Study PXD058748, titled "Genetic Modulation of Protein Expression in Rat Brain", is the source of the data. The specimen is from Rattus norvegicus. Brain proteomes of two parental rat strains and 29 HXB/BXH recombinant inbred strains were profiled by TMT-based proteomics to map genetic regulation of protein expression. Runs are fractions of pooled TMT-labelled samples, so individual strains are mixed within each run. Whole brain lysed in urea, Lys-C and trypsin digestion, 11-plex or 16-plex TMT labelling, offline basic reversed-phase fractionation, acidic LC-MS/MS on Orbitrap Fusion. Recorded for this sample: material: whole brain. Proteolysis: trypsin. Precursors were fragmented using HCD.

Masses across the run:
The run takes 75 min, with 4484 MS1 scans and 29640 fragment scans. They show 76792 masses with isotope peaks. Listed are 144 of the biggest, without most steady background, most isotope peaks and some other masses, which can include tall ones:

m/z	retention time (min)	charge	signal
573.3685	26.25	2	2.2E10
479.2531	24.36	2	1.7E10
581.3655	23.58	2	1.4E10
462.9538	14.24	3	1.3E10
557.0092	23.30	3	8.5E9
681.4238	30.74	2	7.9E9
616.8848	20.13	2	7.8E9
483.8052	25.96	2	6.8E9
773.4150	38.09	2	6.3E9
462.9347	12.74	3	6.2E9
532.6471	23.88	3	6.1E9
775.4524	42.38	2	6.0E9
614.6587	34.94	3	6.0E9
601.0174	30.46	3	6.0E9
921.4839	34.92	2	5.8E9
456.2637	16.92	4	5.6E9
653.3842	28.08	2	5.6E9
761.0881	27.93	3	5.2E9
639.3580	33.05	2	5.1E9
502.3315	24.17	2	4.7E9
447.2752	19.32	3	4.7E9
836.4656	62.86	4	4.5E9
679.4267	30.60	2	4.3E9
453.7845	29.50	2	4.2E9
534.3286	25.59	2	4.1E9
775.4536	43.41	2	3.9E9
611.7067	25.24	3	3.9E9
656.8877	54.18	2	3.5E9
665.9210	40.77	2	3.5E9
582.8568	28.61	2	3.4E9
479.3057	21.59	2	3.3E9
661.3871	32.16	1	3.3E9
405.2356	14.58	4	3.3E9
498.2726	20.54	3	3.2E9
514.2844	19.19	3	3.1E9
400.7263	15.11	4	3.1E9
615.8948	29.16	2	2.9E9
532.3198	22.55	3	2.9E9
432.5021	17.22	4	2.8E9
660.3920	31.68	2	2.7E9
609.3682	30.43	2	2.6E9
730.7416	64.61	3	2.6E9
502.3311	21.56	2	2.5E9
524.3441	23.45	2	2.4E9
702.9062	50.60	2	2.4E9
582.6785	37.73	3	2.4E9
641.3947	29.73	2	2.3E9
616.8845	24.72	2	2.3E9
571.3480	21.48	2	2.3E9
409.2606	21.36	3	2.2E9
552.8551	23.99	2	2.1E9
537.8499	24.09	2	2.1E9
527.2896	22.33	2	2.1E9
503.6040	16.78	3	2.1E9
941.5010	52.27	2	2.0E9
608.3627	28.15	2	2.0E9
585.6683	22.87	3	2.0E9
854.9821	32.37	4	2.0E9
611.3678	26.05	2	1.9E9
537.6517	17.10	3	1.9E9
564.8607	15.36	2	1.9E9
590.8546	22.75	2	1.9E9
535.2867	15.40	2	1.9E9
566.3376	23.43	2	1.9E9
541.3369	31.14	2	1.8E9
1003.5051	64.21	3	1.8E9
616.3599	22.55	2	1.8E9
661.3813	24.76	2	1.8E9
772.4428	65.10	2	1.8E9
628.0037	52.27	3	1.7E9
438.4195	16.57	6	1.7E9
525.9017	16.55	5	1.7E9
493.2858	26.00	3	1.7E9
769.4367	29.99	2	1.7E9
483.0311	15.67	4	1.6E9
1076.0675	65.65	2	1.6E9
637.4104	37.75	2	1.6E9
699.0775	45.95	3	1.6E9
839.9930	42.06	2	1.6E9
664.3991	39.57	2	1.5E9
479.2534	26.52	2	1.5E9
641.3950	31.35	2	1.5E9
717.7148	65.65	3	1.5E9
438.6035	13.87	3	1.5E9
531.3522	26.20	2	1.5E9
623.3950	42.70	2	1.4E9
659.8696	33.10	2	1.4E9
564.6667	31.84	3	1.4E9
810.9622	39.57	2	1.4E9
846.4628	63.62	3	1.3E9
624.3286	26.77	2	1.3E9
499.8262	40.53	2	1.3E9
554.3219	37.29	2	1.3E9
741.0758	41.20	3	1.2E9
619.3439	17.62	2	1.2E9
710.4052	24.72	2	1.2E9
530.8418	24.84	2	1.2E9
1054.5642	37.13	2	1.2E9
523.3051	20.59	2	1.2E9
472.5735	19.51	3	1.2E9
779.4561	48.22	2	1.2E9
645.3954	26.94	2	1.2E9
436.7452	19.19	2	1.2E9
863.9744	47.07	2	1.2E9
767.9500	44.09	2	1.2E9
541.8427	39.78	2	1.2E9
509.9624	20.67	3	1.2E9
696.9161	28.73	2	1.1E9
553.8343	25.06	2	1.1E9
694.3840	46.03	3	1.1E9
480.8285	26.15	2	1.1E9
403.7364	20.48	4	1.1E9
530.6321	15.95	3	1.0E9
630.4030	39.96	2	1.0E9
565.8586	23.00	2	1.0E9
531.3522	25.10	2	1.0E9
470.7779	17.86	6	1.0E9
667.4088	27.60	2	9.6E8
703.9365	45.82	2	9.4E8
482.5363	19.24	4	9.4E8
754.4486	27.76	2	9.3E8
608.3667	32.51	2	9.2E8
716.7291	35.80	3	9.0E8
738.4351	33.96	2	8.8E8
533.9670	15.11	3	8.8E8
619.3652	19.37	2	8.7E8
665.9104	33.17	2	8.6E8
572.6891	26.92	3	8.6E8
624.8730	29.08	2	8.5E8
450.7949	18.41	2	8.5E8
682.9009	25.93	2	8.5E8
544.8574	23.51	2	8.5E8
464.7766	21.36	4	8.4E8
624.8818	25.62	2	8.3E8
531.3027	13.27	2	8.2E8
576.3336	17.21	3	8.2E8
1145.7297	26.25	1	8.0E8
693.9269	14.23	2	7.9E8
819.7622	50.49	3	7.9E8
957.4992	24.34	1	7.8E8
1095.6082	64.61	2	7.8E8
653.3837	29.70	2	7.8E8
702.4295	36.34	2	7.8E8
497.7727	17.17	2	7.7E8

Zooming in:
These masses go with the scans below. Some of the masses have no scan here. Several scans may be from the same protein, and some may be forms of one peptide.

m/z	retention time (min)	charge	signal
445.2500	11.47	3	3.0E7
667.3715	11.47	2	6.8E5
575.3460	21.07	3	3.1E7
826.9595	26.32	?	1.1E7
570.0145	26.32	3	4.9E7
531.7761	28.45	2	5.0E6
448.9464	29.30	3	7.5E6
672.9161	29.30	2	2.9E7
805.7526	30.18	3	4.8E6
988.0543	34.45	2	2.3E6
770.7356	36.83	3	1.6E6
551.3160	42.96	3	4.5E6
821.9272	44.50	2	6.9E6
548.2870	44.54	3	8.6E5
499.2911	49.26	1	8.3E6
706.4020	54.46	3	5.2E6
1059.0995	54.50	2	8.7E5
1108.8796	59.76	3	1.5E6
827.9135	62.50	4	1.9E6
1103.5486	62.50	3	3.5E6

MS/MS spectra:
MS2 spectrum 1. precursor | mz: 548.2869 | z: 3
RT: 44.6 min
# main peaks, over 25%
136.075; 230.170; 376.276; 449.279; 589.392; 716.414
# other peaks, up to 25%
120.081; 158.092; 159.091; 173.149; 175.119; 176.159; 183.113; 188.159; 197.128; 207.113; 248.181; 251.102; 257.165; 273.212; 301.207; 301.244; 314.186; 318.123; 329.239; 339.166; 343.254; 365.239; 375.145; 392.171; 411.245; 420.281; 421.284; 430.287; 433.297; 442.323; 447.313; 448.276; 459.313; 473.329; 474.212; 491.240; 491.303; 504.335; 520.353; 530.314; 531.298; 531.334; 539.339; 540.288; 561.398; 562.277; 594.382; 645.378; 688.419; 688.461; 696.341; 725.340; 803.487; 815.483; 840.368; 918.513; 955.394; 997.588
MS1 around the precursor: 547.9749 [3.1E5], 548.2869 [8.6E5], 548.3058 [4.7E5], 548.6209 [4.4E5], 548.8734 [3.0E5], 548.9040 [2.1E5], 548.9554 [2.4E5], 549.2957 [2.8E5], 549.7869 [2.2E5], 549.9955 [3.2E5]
Peak labels:
m/z 120.081: imm. F
m/z 136.075: imm. Y
m/z 158.092: y1-17
m/z 175.119: y1
m/z 230.170: whole tag
m/z 301.244: a1
m/z 318.123: y2-17
m/z 329.239: b1
m/z 375.145: y3-17
m/z 392.171: y3
m/z 442.323: b2
m/z 474.212: y4-17
m/z 491.240: y4
m/z 561.398: a3
m/z 562.277: y5
m/z 589.392: b3
m/z 688.461: b4
m/z 725.340: y6
m/z 803.487: b5
m/z 840.368: y7
m/z 918.513: b6
m/z 955.394: y8
Likeliest peptide: (tmt)-VIFVDDYAVGC(cam)R
Estimated probability: 99%
Source protein: Dual E2 ubiquitin-conjugating enzyme/E3 ubiquitin-protein ligase BIRC6 (Birc6, A0A0G2JZ53)

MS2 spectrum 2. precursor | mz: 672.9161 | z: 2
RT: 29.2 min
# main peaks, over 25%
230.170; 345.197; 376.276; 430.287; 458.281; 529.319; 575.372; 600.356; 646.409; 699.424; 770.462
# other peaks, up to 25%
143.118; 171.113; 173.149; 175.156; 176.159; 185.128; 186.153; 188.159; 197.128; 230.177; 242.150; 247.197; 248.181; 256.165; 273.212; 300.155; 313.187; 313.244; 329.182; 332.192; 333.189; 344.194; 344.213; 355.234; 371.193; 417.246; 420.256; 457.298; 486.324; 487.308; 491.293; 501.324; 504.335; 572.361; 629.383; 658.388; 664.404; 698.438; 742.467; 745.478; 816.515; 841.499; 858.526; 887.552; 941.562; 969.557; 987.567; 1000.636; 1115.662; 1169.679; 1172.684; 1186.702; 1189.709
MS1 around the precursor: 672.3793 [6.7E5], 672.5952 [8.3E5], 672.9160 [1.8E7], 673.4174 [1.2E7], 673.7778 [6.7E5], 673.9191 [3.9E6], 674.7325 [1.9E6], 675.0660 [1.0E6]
Peak labels:
m/z 143.118: int(AV-28)
m/z 171.113: int(AV)
m/z 185.128: int(LA)
m/z 230.170: whole tag
m/z 242.150: int(AAV)
m/z 256.165: int(LAA)
m/z 313.187: int(AAVA)
m/z 345.197: b1
m/z 355.234: int(LAAV)
m/z 376.276: y1
m/z 430.287: a2
m/z 458.281: b2
m/z 486.324: y2-18
m/z 487.308: y2-17
m/z 501.324: a3
m/z 504.335: y2
m/z 529.319: b3
m/z 572.361: a4
m/z 575.372: y3
m/z 600.356: b4
m/z 629.383: y4-17
m/z 646.409: y4
m/z 664.404: p-17^2+
m/z 699.424: b5
m/z 742.467: a6
m/z 745.478: y5
m/z 770.462: b6
m/z 816.515: y6
m/z 841.499: b7
m/z 887.552: y7
m/z 941.562: a8
m/z 969.557: b8
m/z 1000.636: y8
Likeliest peptide: (tmt)-DLAAVAAQK(tmt)
Estimated probability: 99%
Source protein: G protein-regulated inducer of neurite outgrowth 1 (Gprin1, A0A8I6AJM0)

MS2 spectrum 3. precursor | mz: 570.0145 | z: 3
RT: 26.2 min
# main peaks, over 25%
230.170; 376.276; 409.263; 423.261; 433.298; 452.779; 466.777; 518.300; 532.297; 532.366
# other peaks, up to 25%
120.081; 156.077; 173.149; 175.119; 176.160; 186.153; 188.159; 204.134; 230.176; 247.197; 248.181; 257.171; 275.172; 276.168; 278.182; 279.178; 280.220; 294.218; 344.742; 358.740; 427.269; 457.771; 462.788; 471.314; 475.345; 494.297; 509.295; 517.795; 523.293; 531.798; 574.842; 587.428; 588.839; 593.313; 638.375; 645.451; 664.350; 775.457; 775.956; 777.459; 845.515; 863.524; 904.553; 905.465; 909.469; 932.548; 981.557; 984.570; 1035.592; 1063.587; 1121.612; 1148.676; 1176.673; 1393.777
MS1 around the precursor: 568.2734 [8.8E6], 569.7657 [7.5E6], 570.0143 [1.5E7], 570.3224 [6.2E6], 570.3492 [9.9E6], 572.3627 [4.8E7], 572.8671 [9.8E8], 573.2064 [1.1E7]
Peak labels:
m/z 230.170: whole tag
m/z 294.218: b1^2+
m/z 358.740: b2^2+
m/z 376.276: y1
m/z 423.261: b3^2+
m/z 433.298: y2
m/z 457.771: b4-18^2+
m/z 466.777: b4^2+
m/z 523.293: b5-18^2+
m/z 532.297: b5^2+
m/z 532.366: y3
m/z 587.428: b1
m/z 588.839: b6^2+
m/z 638.375: b7^2+
m/z 645.451: y4
m/z 845.515: b3
m/z 863.524: y6
m/z 904.553: a4
m/z 932.548: b4
m/z 1035.592: a5
m/z 1063.587: b5
m/z 1121.612: y8
m/z 1148.676: a6
m/z 1176.673: b6
Likeliest peptide: (tmt)-K(tmt)EESMLVGK(tmt)
Estimated probability: 99%
Source protein: G protein-regulated inducer of neurite outgrowth 1 (Gprin1, A0A8I6AJM0)

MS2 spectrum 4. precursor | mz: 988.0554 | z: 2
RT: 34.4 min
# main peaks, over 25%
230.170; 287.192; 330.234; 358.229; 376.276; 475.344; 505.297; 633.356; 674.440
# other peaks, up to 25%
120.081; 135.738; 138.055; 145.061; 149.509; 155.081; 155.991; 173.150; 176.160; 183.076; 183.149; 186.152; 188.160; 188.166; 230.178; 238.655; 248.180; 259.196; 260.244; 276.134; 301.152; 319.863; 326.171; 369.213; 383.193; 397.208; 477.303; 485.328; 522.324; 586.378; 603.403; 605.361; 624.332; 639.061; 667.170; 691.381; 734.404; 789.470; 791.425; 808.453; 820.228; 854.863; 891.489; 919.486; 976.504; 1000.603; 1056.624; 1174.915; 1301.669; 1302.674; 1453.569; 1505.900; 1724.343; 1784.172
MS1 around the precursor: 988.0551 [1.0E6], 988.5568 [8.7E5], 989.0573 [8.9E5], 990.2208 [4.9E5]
Peak labels:
m/z 120.081: imm. F
m/z 155.081: int(GP)
m/z 230.170: whole tag
m/z 259.196: a1
m/z 276.134: int(FQ)
m/z 287.192: b1
m/z 326.171: int(PLD)
m/z 330.234: a2
m/z 358.229: b2
m/z 376.276: y1
m/z 383.193: int(GPLD)
m/z 397.208: int(PLDA)
m/z 475.344: y2
m/z 477.303: a3
m/z 505.297: b3
m/z 586.378: y3-17
m/z 603.403: y3
m/z 605.361: a4
m/z 624.332: int(PLDAQV)
m/z 633.356: b4
m/z 674.440: y4
m/z 734.404: b5
m/z 789.470: y5
m/z 791.425: b6
m/z 891.489: a7
m/z 919.486: b7
m/z 976.504: b8
m/z 1056.624: y8
m/z 1301.669: b11
Likeliest peptide: (tmt)-GAFQTGQGPLDAQVK(tmt)
Estimated probability: 99%
Source protein: Dual E2 ubiquitin-conjugating enzyme/E3 ubiquitin-protein ligase BIRC6 (Birc6, A0A0G2JZ53)

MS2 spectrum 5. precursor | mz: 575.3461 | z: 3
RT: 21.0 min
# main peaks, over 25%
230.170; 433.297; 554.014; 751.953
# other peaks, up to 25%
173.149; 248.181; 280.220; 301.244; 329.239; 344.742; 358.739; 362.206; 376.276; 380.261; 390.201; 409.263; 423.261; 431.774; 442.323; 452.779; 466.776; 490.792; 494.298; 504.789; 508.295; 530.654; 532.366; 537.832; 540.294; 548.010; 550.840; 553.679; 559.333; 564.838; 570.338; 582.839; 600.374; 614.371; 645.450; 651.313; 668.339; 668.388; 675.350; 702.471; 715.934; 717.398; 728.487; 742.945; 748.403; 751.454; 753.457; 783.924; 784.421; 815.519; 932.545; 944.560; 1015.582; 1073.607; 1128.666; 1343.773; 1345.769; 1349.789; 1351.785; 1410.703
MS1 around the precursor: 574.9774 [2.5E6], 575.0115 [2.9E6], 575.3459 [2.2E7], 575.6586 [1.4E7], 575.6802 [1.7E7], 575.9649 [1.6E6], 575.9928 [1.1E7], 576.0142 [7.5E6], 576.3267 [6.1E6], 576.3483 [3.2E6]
Against scan 3, the neutral mass is about 15.99 Da heavier. Shared peaks include scan 3's b2^2+, b3^2+, b4, b4^2+, y1, y2, y3 and y4. Shifted by that mass, divided by the ion's charge: scan 3's b5^2+ to 540.294.
Peak labels:
m/z 230.170: whole tag
m/z 358.739: b2^2+
m/z 376.276: y1
m/z 423.261: b3^2+
m/z 433.297: y2
m/z 466.776: b4^2+
m/z 504.789: y7^2+
m/z 532.366: y3
m/z 540.294: b5^2+
m/z 554.014: p-64^3+
m/z 645.450: y4
m/z 728.487: y5-64
m/z 815.519: y6-64
m/z 932.545: b4
m/z 944.560: y7-64
m/z 1015.582: b5-64
m/z 1073.607: y8-64
m/z 1128.666: b6-64
Likeliest peptide: (tmt)-K(tmt)EESM(ox)LVGK(tmt)
Estimated probability: 99%
Source protein: G protein-regulated inducer of neurite outgrowth 1 (Gprin1, A0A8I6AJM0)

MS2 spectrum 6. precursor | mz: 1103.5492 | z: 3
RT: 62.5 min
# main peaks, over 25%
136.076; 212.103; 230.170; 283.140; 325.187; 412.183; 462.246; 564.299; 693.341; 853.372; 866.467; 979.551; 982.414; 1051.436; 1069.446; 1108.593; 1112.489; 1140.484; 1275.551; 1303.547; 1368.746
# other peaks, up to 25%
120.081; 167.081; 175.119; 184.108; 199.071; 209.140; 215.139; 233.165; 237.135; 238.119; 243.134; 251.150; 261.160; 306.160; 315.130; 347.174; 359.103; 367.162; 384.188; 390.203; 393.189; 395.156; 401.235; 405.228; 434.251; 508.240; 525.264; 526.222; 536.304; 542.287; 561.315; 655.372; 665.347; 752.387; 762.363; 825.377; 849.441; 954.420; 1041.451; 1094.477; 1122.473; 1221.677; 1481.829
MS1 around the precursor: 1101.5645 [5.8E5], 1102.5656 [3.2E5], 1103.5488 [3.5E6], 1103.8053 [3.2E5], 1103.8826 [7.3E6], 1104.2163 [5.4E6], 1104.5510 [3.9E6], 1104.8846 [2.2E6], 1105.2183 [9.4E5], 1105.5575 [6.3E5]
Peak labels:
m/z 120.081: imm. F
m/z 136.076: imm. Y
m/z 175.119: y1
m/z 184.108: int(PN-28)
m/z 209.140: int(HV-28)
m/z 212.103: int(PN)
m/z 215.139: int(EL-28)
m/z 230.170: whole tag
m/z 233.165: int(IF-28)
m/z 237.135: int(HV)
m/z 243.134: int(EL)
m/z 251.150: int(IH)
m/z 261.160: int(IF)
m/z 283.140: int(PNA)
m/z 306.160: y2
m/z 315.130: int(NAE)
m/z 325.187: int(IPN)
m/z 390.203: int(FLE)
m/z 401.235: b3
m/z 405.228: y3
m/z 412.183: int(PNAE)
m/z 462.246: int(PNIH)
m/z 525.264: y4-17
m/z 536.304: a4
m/z 542.287: y4
m/z 561.315: int(PNIHV)
m/z 564.299: b4
m/z 655.372: y5
m/z 665.347: a5
m/z 693.341: b5
m/z 752.387: y6-17
m/z 825.377: a6
m/z 849.441: y7-17
m/z 853.372: b6
m/z 866.467: y7
m/z 954.420: a7
m/z 979.551: y8
m/z 982.414: b7
m/z 1041.451: a8
m/z 1051.436: b8-18
m/z 1069.446: b8
m/z 1108.593: y9
m/z 1112.489: a9
m/z 1122.473: b9-18
m/z 1140.484: b9
m/z 1221.677: y10
m/z 1275.551: a10
m/z 1303.547: b10
m/z 1368.746: y11
m/z 1481.829: y12
Likeliest peptide: (tmt)-GGGYEC(cam)ESAYPNAELIFLEIPNIHVMR
Estimated probability: 99%
Source protein: phosphatidylinositol-3,5-bisphosphate 3-phosphatase (Mtmr1, A0A8I5Y1D5)

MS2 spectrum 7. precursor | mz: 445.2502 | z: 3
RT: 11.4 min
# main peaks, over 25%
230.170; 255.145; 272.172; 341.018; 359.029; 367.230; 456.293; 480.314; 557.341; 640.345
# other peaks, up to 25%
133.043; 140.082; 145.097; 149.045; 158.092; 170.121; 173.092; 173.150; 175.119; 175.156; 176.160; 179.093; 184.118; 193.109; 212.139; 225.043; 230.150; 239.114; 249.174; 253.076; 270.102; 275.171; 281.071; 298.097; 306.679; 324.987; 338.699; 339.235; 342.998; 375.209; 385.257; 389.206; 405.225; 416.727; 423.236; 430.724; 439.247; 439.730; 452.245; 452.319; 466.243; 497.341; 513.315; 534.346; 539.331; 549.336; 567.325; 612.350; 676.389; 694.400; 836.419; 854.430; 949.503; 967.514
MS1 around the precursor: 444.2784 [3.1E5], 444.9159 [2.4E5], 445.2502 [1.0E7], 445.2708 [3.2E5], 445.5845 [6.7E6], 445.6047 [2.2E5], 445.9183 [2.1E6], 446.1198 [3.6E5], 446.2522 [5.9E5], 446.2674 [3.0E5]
Peak labels:
m/z 133.043: imm. C(cam)
m/z 145.097: int(TA-28)
m/z 158.092: y1-17
m/z 173.092: int(TA)
m/z 175.119: y1
m/z 184.118: b1^2+
m/z 230.170: whole tag
m/z 239.114: int(HT)
m/z 255.145: y2-17
m/z 270.102: int(C(cam)H-28)
m/z 272.172: y2
m/z 298.097: int(C(cam)H)
m/z 338.699: y6-18^2+
m/z 339.235: a1
m/z 367.230: b1
m/z 385.257: y3
m/z 389.206: b4^2+
m/z 423.236: int(HTAL)
m/z 430.724: b5-18^2+
m/z 439.247: p-18^3+
m/z 439.730: b5^2+
m/z 452.319: a2
m/z 456.293: y4
m/z 466.243: b6-18^2+
m/z 480.314: b2
m/z 539.331: y5-18
m/z 557.341: y5
m/z 612.350: a3
m/z 640.345: b3
m/z 676.389: y6-18
m/z 694.400: y6
m/z 836.419: y7-18
m/z 854.430: y7
m/z 967.514: y8
Likeliest peptide: (tmt)-HLC(cam)HTALPR
Estimated probability: 99%
Source protein: Actin-binding protein WASF1 (Wasf1, Q5BJU7)

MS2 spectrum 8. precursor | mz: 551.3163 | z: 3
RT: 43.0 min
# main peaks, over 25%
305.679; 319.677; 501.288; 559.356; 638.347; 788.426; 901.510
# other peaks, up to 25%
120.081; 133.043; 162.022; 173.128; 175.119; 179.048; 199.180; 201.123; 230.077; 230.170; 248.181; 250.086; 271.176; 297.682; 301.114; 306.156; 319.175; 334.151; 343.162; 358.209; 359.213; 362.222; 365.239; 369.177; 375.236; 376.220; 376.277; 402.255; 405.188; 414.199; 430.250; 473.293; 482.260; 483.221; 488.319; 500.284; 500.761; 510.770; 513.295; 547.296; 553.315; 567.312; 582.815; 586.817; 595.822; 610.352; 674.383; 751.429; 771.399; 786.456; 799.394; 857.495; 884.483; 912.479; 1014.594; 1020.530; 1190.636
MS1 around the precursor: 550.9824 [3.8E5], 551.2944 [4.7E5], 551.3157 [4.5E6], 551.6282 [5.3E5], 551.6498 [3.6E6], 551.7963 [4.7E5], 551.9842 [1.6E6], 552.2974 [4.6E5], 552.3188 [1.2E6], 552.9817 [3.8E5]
Peak labels:
m/z 173.128: int(LS-28)
m/z 175.119: y1
m/z 201.123: int(LS)
m/z 230.077: int(ND)
m/z 230.170: whole tag
m/z 271.176: y2-17
m/z 301.114: int(NDA)
m/z 319.677: b4^2+
m/z 343.162: int(LND)
m/z 358.209: y3-17
m/z 359.213: b1
m/z 375.236: y3
m/z 376.220: b5^2+
m/z 402.255: a2
m/z 414.199: int(LNDA)
m/z 430.250: b2
m/z 473.293: a3
m/z 488.319: y4
m/z 501.288: b3
m/z 547.296: b8^2+
m/z 559.356: y5
m/z 582.815: b9^2+
m/z 610.352: a4
m/z 638.347: b4
m/z 674.383: y6
m/z 751.429: b5
m/z 771.399: y7-17
m/z 788.426: y7
m/z 884.483: y8-17
m/z 901.510: y8
m/z 1014.594: y9
Likeliest peptide: (tmt)-EAAHLLNDALSIR
Estimated probability: 99%
Source protein: Kinesin light chain 4 (Klc4, Q5PQM2)

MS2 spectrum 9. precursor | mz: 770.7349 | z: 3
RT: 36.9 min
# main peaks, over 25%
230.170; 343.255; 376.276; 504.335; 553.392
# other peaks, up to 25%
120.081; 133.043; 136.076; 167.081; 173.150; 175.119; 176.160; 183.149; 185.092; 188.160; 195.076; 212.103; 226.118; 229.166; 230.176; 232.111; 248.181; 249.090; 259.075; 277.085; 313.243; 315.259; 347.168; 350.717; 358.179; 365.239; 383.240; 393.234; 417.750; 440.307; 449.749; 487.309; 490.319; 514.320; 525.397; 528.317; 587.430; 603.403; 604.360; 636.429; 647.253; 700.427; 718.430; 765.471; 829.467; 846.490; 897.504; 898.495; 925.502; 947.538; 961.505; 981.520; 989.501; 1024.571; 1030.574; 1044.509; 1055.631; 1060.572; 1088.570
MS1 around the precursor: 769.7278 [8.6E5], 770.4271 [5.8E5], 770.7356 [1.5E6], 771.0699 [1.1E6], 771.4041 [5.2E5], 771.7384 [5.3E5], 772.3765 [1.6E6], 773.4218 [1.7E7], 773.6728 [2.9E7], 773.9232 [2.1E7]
Peak labels:
m/z 133.043: imm. C(cam)
m/z 230.170: whole tag
m/z 249.090: int(M(ox)T)
m/z 259.075: int(M(ox)E-18)
m/z 277.085: int(M(ox)E)
m/z 315.259: a1
m/z 343.255: b1
m/z 350.717: y4-18^2+
m/z 358.179: int(PLM(ox))
m/z 376.276: y1
m/z 440.307: b2
m/z 487.309: y2-17
m/z 504.335: y2
m/z 525.397: a3
m/z 553.392: b3
m/z 603.403: y3
m/z 636.429: b4-64
m/z 647.253: int(PLM(ox)EC(cam))
m/z 700.427: b4
m/z 718.430: y4
m/z 765.471: b5-64
m/z 829.467: b5
m/z 846.490: y5
m/z 925.502: b6-64
m/z 947.538: y6
m/z 961.505: a6
m/z 989.501: b6
m/z 1024.571: b7-64
m/z 1030.574: y7-64
m/z 1060.572: a7
m/z 1088.570: b7
Likeliest peptide: (tmt)-LPLM(ox)EC(cam)VQM(ox)TQDVQK(tmt)
Estimated probability: 99%
Source protein: ATP-dependent 6-phosphofructokinase, platelet type (Pfkp, P47860)

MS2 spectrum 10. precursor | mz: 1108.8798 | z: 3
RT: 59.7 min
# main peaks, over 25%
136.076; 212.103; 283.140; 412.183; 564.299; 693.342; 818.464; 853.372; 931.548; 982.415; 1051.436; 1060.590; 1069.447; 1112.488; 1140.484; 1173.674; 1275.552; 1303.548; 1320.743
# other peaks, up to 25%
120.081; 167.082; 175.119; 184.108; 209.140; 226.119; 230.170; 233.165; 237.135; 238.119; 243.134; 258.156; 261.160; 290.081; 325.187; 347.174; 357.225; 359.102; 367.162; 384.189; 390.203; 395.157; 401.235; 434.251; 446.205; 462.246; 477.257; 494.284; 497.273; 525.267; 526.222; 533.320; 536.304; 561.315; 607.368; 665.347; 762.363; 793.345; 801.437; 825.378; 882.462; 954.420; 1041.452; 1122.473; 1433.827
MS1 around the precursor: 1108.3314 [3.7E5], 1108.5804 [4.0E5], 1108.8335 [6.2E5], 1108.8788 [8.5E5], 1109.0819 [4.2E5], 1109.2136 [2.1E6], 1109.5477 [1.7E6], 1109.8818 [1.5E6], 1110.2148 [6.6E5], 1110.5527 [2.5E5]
Relative to scan 6, the neutral mass is about 15.99 Da heavier. Recurring here: that scan's b4, b5, b6, b7, b8, b9, b10 and y1. Moved by the same mass: scan 6's y7 to 882.462.
Peak labels:
m/z 120.081: imm. F
m/z 136.076: imm. Y
m/z 175.119: y1
m/z 230.170: whole tag
m/z 258.156: y2-64
m/z 283.140: int(PNA)
m/z 325.187: int(IPN)
m/z 357.225: y3-64
m/z 390.203: int(FLE)
m/z 401.235: b3
m/z 412.183: int(PNAE)
m/z 446.205: int(AYPN)
m/z 462.246: int(PNIH)
m/z 494.284: y4-64
m/z 525.267: int(PNAEL)
m/z 536.304: a4
m/z 561.315: int(PNIHV)
m/z 564.299: b4
m/z 607.368: y5-64
m/z 665.347: a5
m/z 693.342: b5
m/z 818.464: y7-64
m/z 825.378: a6
m/z 853.372: b6
m/z 882.462: y7
m/z 931.548: y8-64
m/z 954.420: a7
m/z 982.415: b7
m/z 1041.452: a8
m/z 1051.436: b8-18
m/z 1060.590: y9-64
m/z 1069.447: b8
m/z 1112.488: a9
m/z 1122.473: b9-18
m/z 1140.484: b9
m/z 1173.674: y10-64
m/z 1275.552: a10
m/z 1303.548: b10
m/z 1320.743: y11-64
m/z 1433.827: y12-64
Likeliest peptide: (tmt)-GGGYEC(cam)ESAYPNAELIFLEIPNIHVM(ox)R
Estimated probability: 90%
Source protein: phosphatidylinositol-3,5-bisphosphate 3-phosphatase (Mtmr1, A0A8I5Y1D5)

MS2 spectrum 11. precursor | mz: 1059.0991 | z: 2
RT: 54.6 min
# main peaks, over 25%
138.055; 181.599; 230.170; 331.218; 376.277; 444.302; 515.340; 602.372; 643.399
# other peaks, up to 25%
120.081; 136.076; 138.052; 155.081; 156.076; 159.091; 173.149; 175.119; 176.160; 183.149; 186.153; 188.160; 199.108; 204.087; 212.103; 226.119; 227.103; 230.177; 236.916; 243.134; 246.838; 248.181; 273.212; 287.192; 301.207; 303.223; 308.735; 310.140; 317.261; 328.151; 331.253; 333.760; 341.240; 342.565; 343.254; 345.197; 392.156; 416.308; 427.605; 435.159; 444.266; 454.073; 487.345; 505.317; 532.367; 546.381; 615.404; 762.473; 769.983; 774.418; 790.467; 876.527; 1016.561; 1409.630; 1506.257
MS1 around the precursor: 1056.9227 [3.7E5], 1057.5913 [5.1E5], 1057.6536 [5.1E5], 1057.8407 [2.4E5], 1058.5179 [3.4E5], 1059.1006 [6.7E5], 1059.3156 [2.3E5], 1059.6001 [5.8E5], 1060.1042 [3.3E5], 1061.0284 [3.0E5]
Peak labels:
m/z 120.081: imm. F
m/z 199.108: int(PE-28)
m/z 227.103: int(PE)
m/z 230.170: whole tag
m/z 303.223: a1
m/z 310.140: int(PET-18)
m/z 328.151: int(PET)
m/z 331.218: b1
m/z 376.277: y1
m/z 416.308: a2
m/z 444.302: b2
m/z 487.345: a3
m/z 505.317: y2
m/z 515.340: b3
m/z 602.372: y3
m/z 615.404: a4
m/z 643.399: b4
m/z 762.473: a5
m/z 774.418: y5
m/z 790.467: b5
m/z 1016.561: b7
Likeliest peptide: (tmt)-TLAQFPETLLGDPEK(tmt)
Estimated probability: 99%
Source protein: Potassium voltage-gated channel subfamily A member 4 (Kcna4, P15385)

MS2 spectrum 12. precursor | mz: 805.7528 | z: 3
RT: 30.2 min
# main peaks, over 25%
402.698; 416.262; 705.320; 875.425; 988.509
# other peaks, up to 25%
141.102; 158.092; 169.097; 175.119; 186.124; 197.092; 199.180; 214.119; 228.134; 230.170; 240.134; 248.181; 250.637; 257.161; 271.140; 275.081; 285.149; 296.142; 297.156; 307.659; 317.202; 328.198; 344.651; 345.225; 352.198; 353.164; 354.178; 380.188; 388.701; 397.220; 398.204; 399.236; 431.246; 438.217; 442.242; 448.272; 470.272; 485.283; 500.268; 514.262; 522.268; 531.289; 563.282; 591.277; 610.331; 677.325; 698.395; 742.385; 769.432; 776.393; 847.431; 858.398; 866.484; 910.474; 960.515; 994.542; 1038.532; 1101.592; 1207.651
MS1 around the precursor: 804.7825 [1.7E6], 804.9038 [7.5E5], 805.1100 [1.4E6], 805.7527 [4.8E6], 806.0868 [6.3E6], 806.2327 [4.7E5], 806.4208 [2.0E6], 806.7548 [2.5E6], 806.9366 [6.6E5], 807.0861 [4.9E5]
Peak labels:
m/z 141.102: int(AP-28)
m/z 158.092: y1-17
m/z 169.097: int(AP)
m/z 175.119: y1
m/z 186.124: int(NV-28)
m/z 214.119: int(NV)
m/z 228.134: int(IN)
m/z 230.170: whole tag
m/z 240.134: int(APA)
m/z 257.161: y2-17
m/z 271.140: int(NVG)
m/z 275.081: int(NC(cam))
m/z 297.156: int(GAPA)
m/z 317.202: b1
m/z 328.198: y3-17
m/z 345.225: y3
m/z 399.236: y4-17
m/z 416.262: y4
m/z 431.246: b2
m/z 563.282: a3
m/z 591.277: b3
m/z 677.325: a4
m/z 705.320: b4
m/z 847.431: a6
m/z 858.398: b6-17
m/z 875.425: b6
m/z 960.515: a7
m/z 988.509: b7
m/z 1101.592: b8
Likeliest peptide: (tmt)-SNC(cam)NVAIINVGAPAAGM(ox)NAAVR
Estimated probability: 90%
Source protein: ATP-dependent 6-phosphofructokinase, platelet type (Pfkp, P47860)

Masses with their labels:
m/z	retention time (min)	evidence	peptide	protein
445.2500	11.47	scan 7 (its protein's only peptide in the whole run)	(tmt)-HLC(cam)HTALPR	Wasf1 (rests on one peptide)
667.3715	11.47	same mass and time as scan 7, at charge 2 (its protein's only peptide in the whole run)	(tmt)-HLC(cam)HTALPR	Wasf1 (rests on one peptide)
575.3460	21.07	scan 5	(tmt)-K(tmt)EESM(ox)LVGK(tmt)	Gprin1
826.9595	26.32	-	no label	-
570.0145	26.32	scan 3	(tmt)-K(tmt)EESMLVGK(tmt)	Gprin1
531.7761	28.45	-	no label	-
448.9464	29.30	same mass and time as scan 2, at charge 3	(tmt)-DLAAVAAQK(tmt)	Gprin1
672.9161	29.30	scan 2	(tmt)-DLAAVAAQK(tmt)	Gprin1
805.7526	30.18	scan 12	(tmt)-SNC(cam)NVAIINVGAPAAGM(ox)NAAVR	Pfkp
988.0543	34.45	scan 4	(tmt)-GAFQTGQGPLDAQVK(tmt)	Birc6
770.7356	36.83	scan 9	(tmt)-LPLM(ox)EC(cam)VQM(ox)TQDVQK(tmt)	Pfkp
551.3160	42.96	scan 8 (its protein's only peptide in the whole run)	(tmt)-EAAHLLNDALSIR	Klc4 (rests on one peptide)
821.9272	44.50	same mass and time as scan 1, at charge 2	(tmt)-VIFVDDYAVGC(cam)R	Birc6
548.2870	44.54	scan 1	(tmt)-VIFVDDYAVGC(cam)R	Birc6
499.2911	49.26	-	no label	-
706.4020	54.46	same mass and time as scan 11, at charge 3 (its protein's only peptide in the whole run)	(tmt)-TLAQFPETLLGDPEK(tmt)	Kcna4 (rests on one peptide)
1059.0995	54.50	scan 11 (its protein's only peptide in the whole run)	(tmt)-TLAQFPETLLGDPEK(tmt)	Kcna4 (rests on one peptide)
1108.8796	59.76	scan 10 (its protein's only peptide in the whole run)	(tmt)-GGGYEC(cam)ESAYPNAELIFLEIPNIHVM(ox)R	Mtmr1 (rests on one peptide)
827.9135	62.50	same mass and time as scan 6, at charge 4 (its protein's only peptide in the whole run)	(tmt)-GGGYEC(cam)ESAYPNAELIFLEIPNIHVMR	Mtmr1 (rests on one peptide)
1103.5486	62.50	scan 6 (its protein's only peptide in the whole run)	(tmt)-GGGYEC(cam)ESAYPNAELIFLEIPNIHVMR	Mtmr1 (rests on one peptide)

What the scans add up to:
- Scans 1 and 4: 2 peptides of Dual E2 ubiquitin-conjugating enzyme/E3 ubiquitin-protein ligase BIRC6 (Birc6, A0A0G2JZ53). These scans cover residues 186-197 and 2914-2928 of its 4949 residues.
- Scans 2, 3 and 5: 2 peptides of G protein-regulated inducer of neurite outgrowth 1 (Gprin1, A0A8I6AJM0). These scans cover residues 123-131 and 666-674 of its 914 residues.
- Scans 9 and 12: 2 peptides of ATP-dependent 6-phosphofructokinase, platelet type (Pfkp, P47860). These scans cover residues 355-369 and 409-430 of its 788 residues.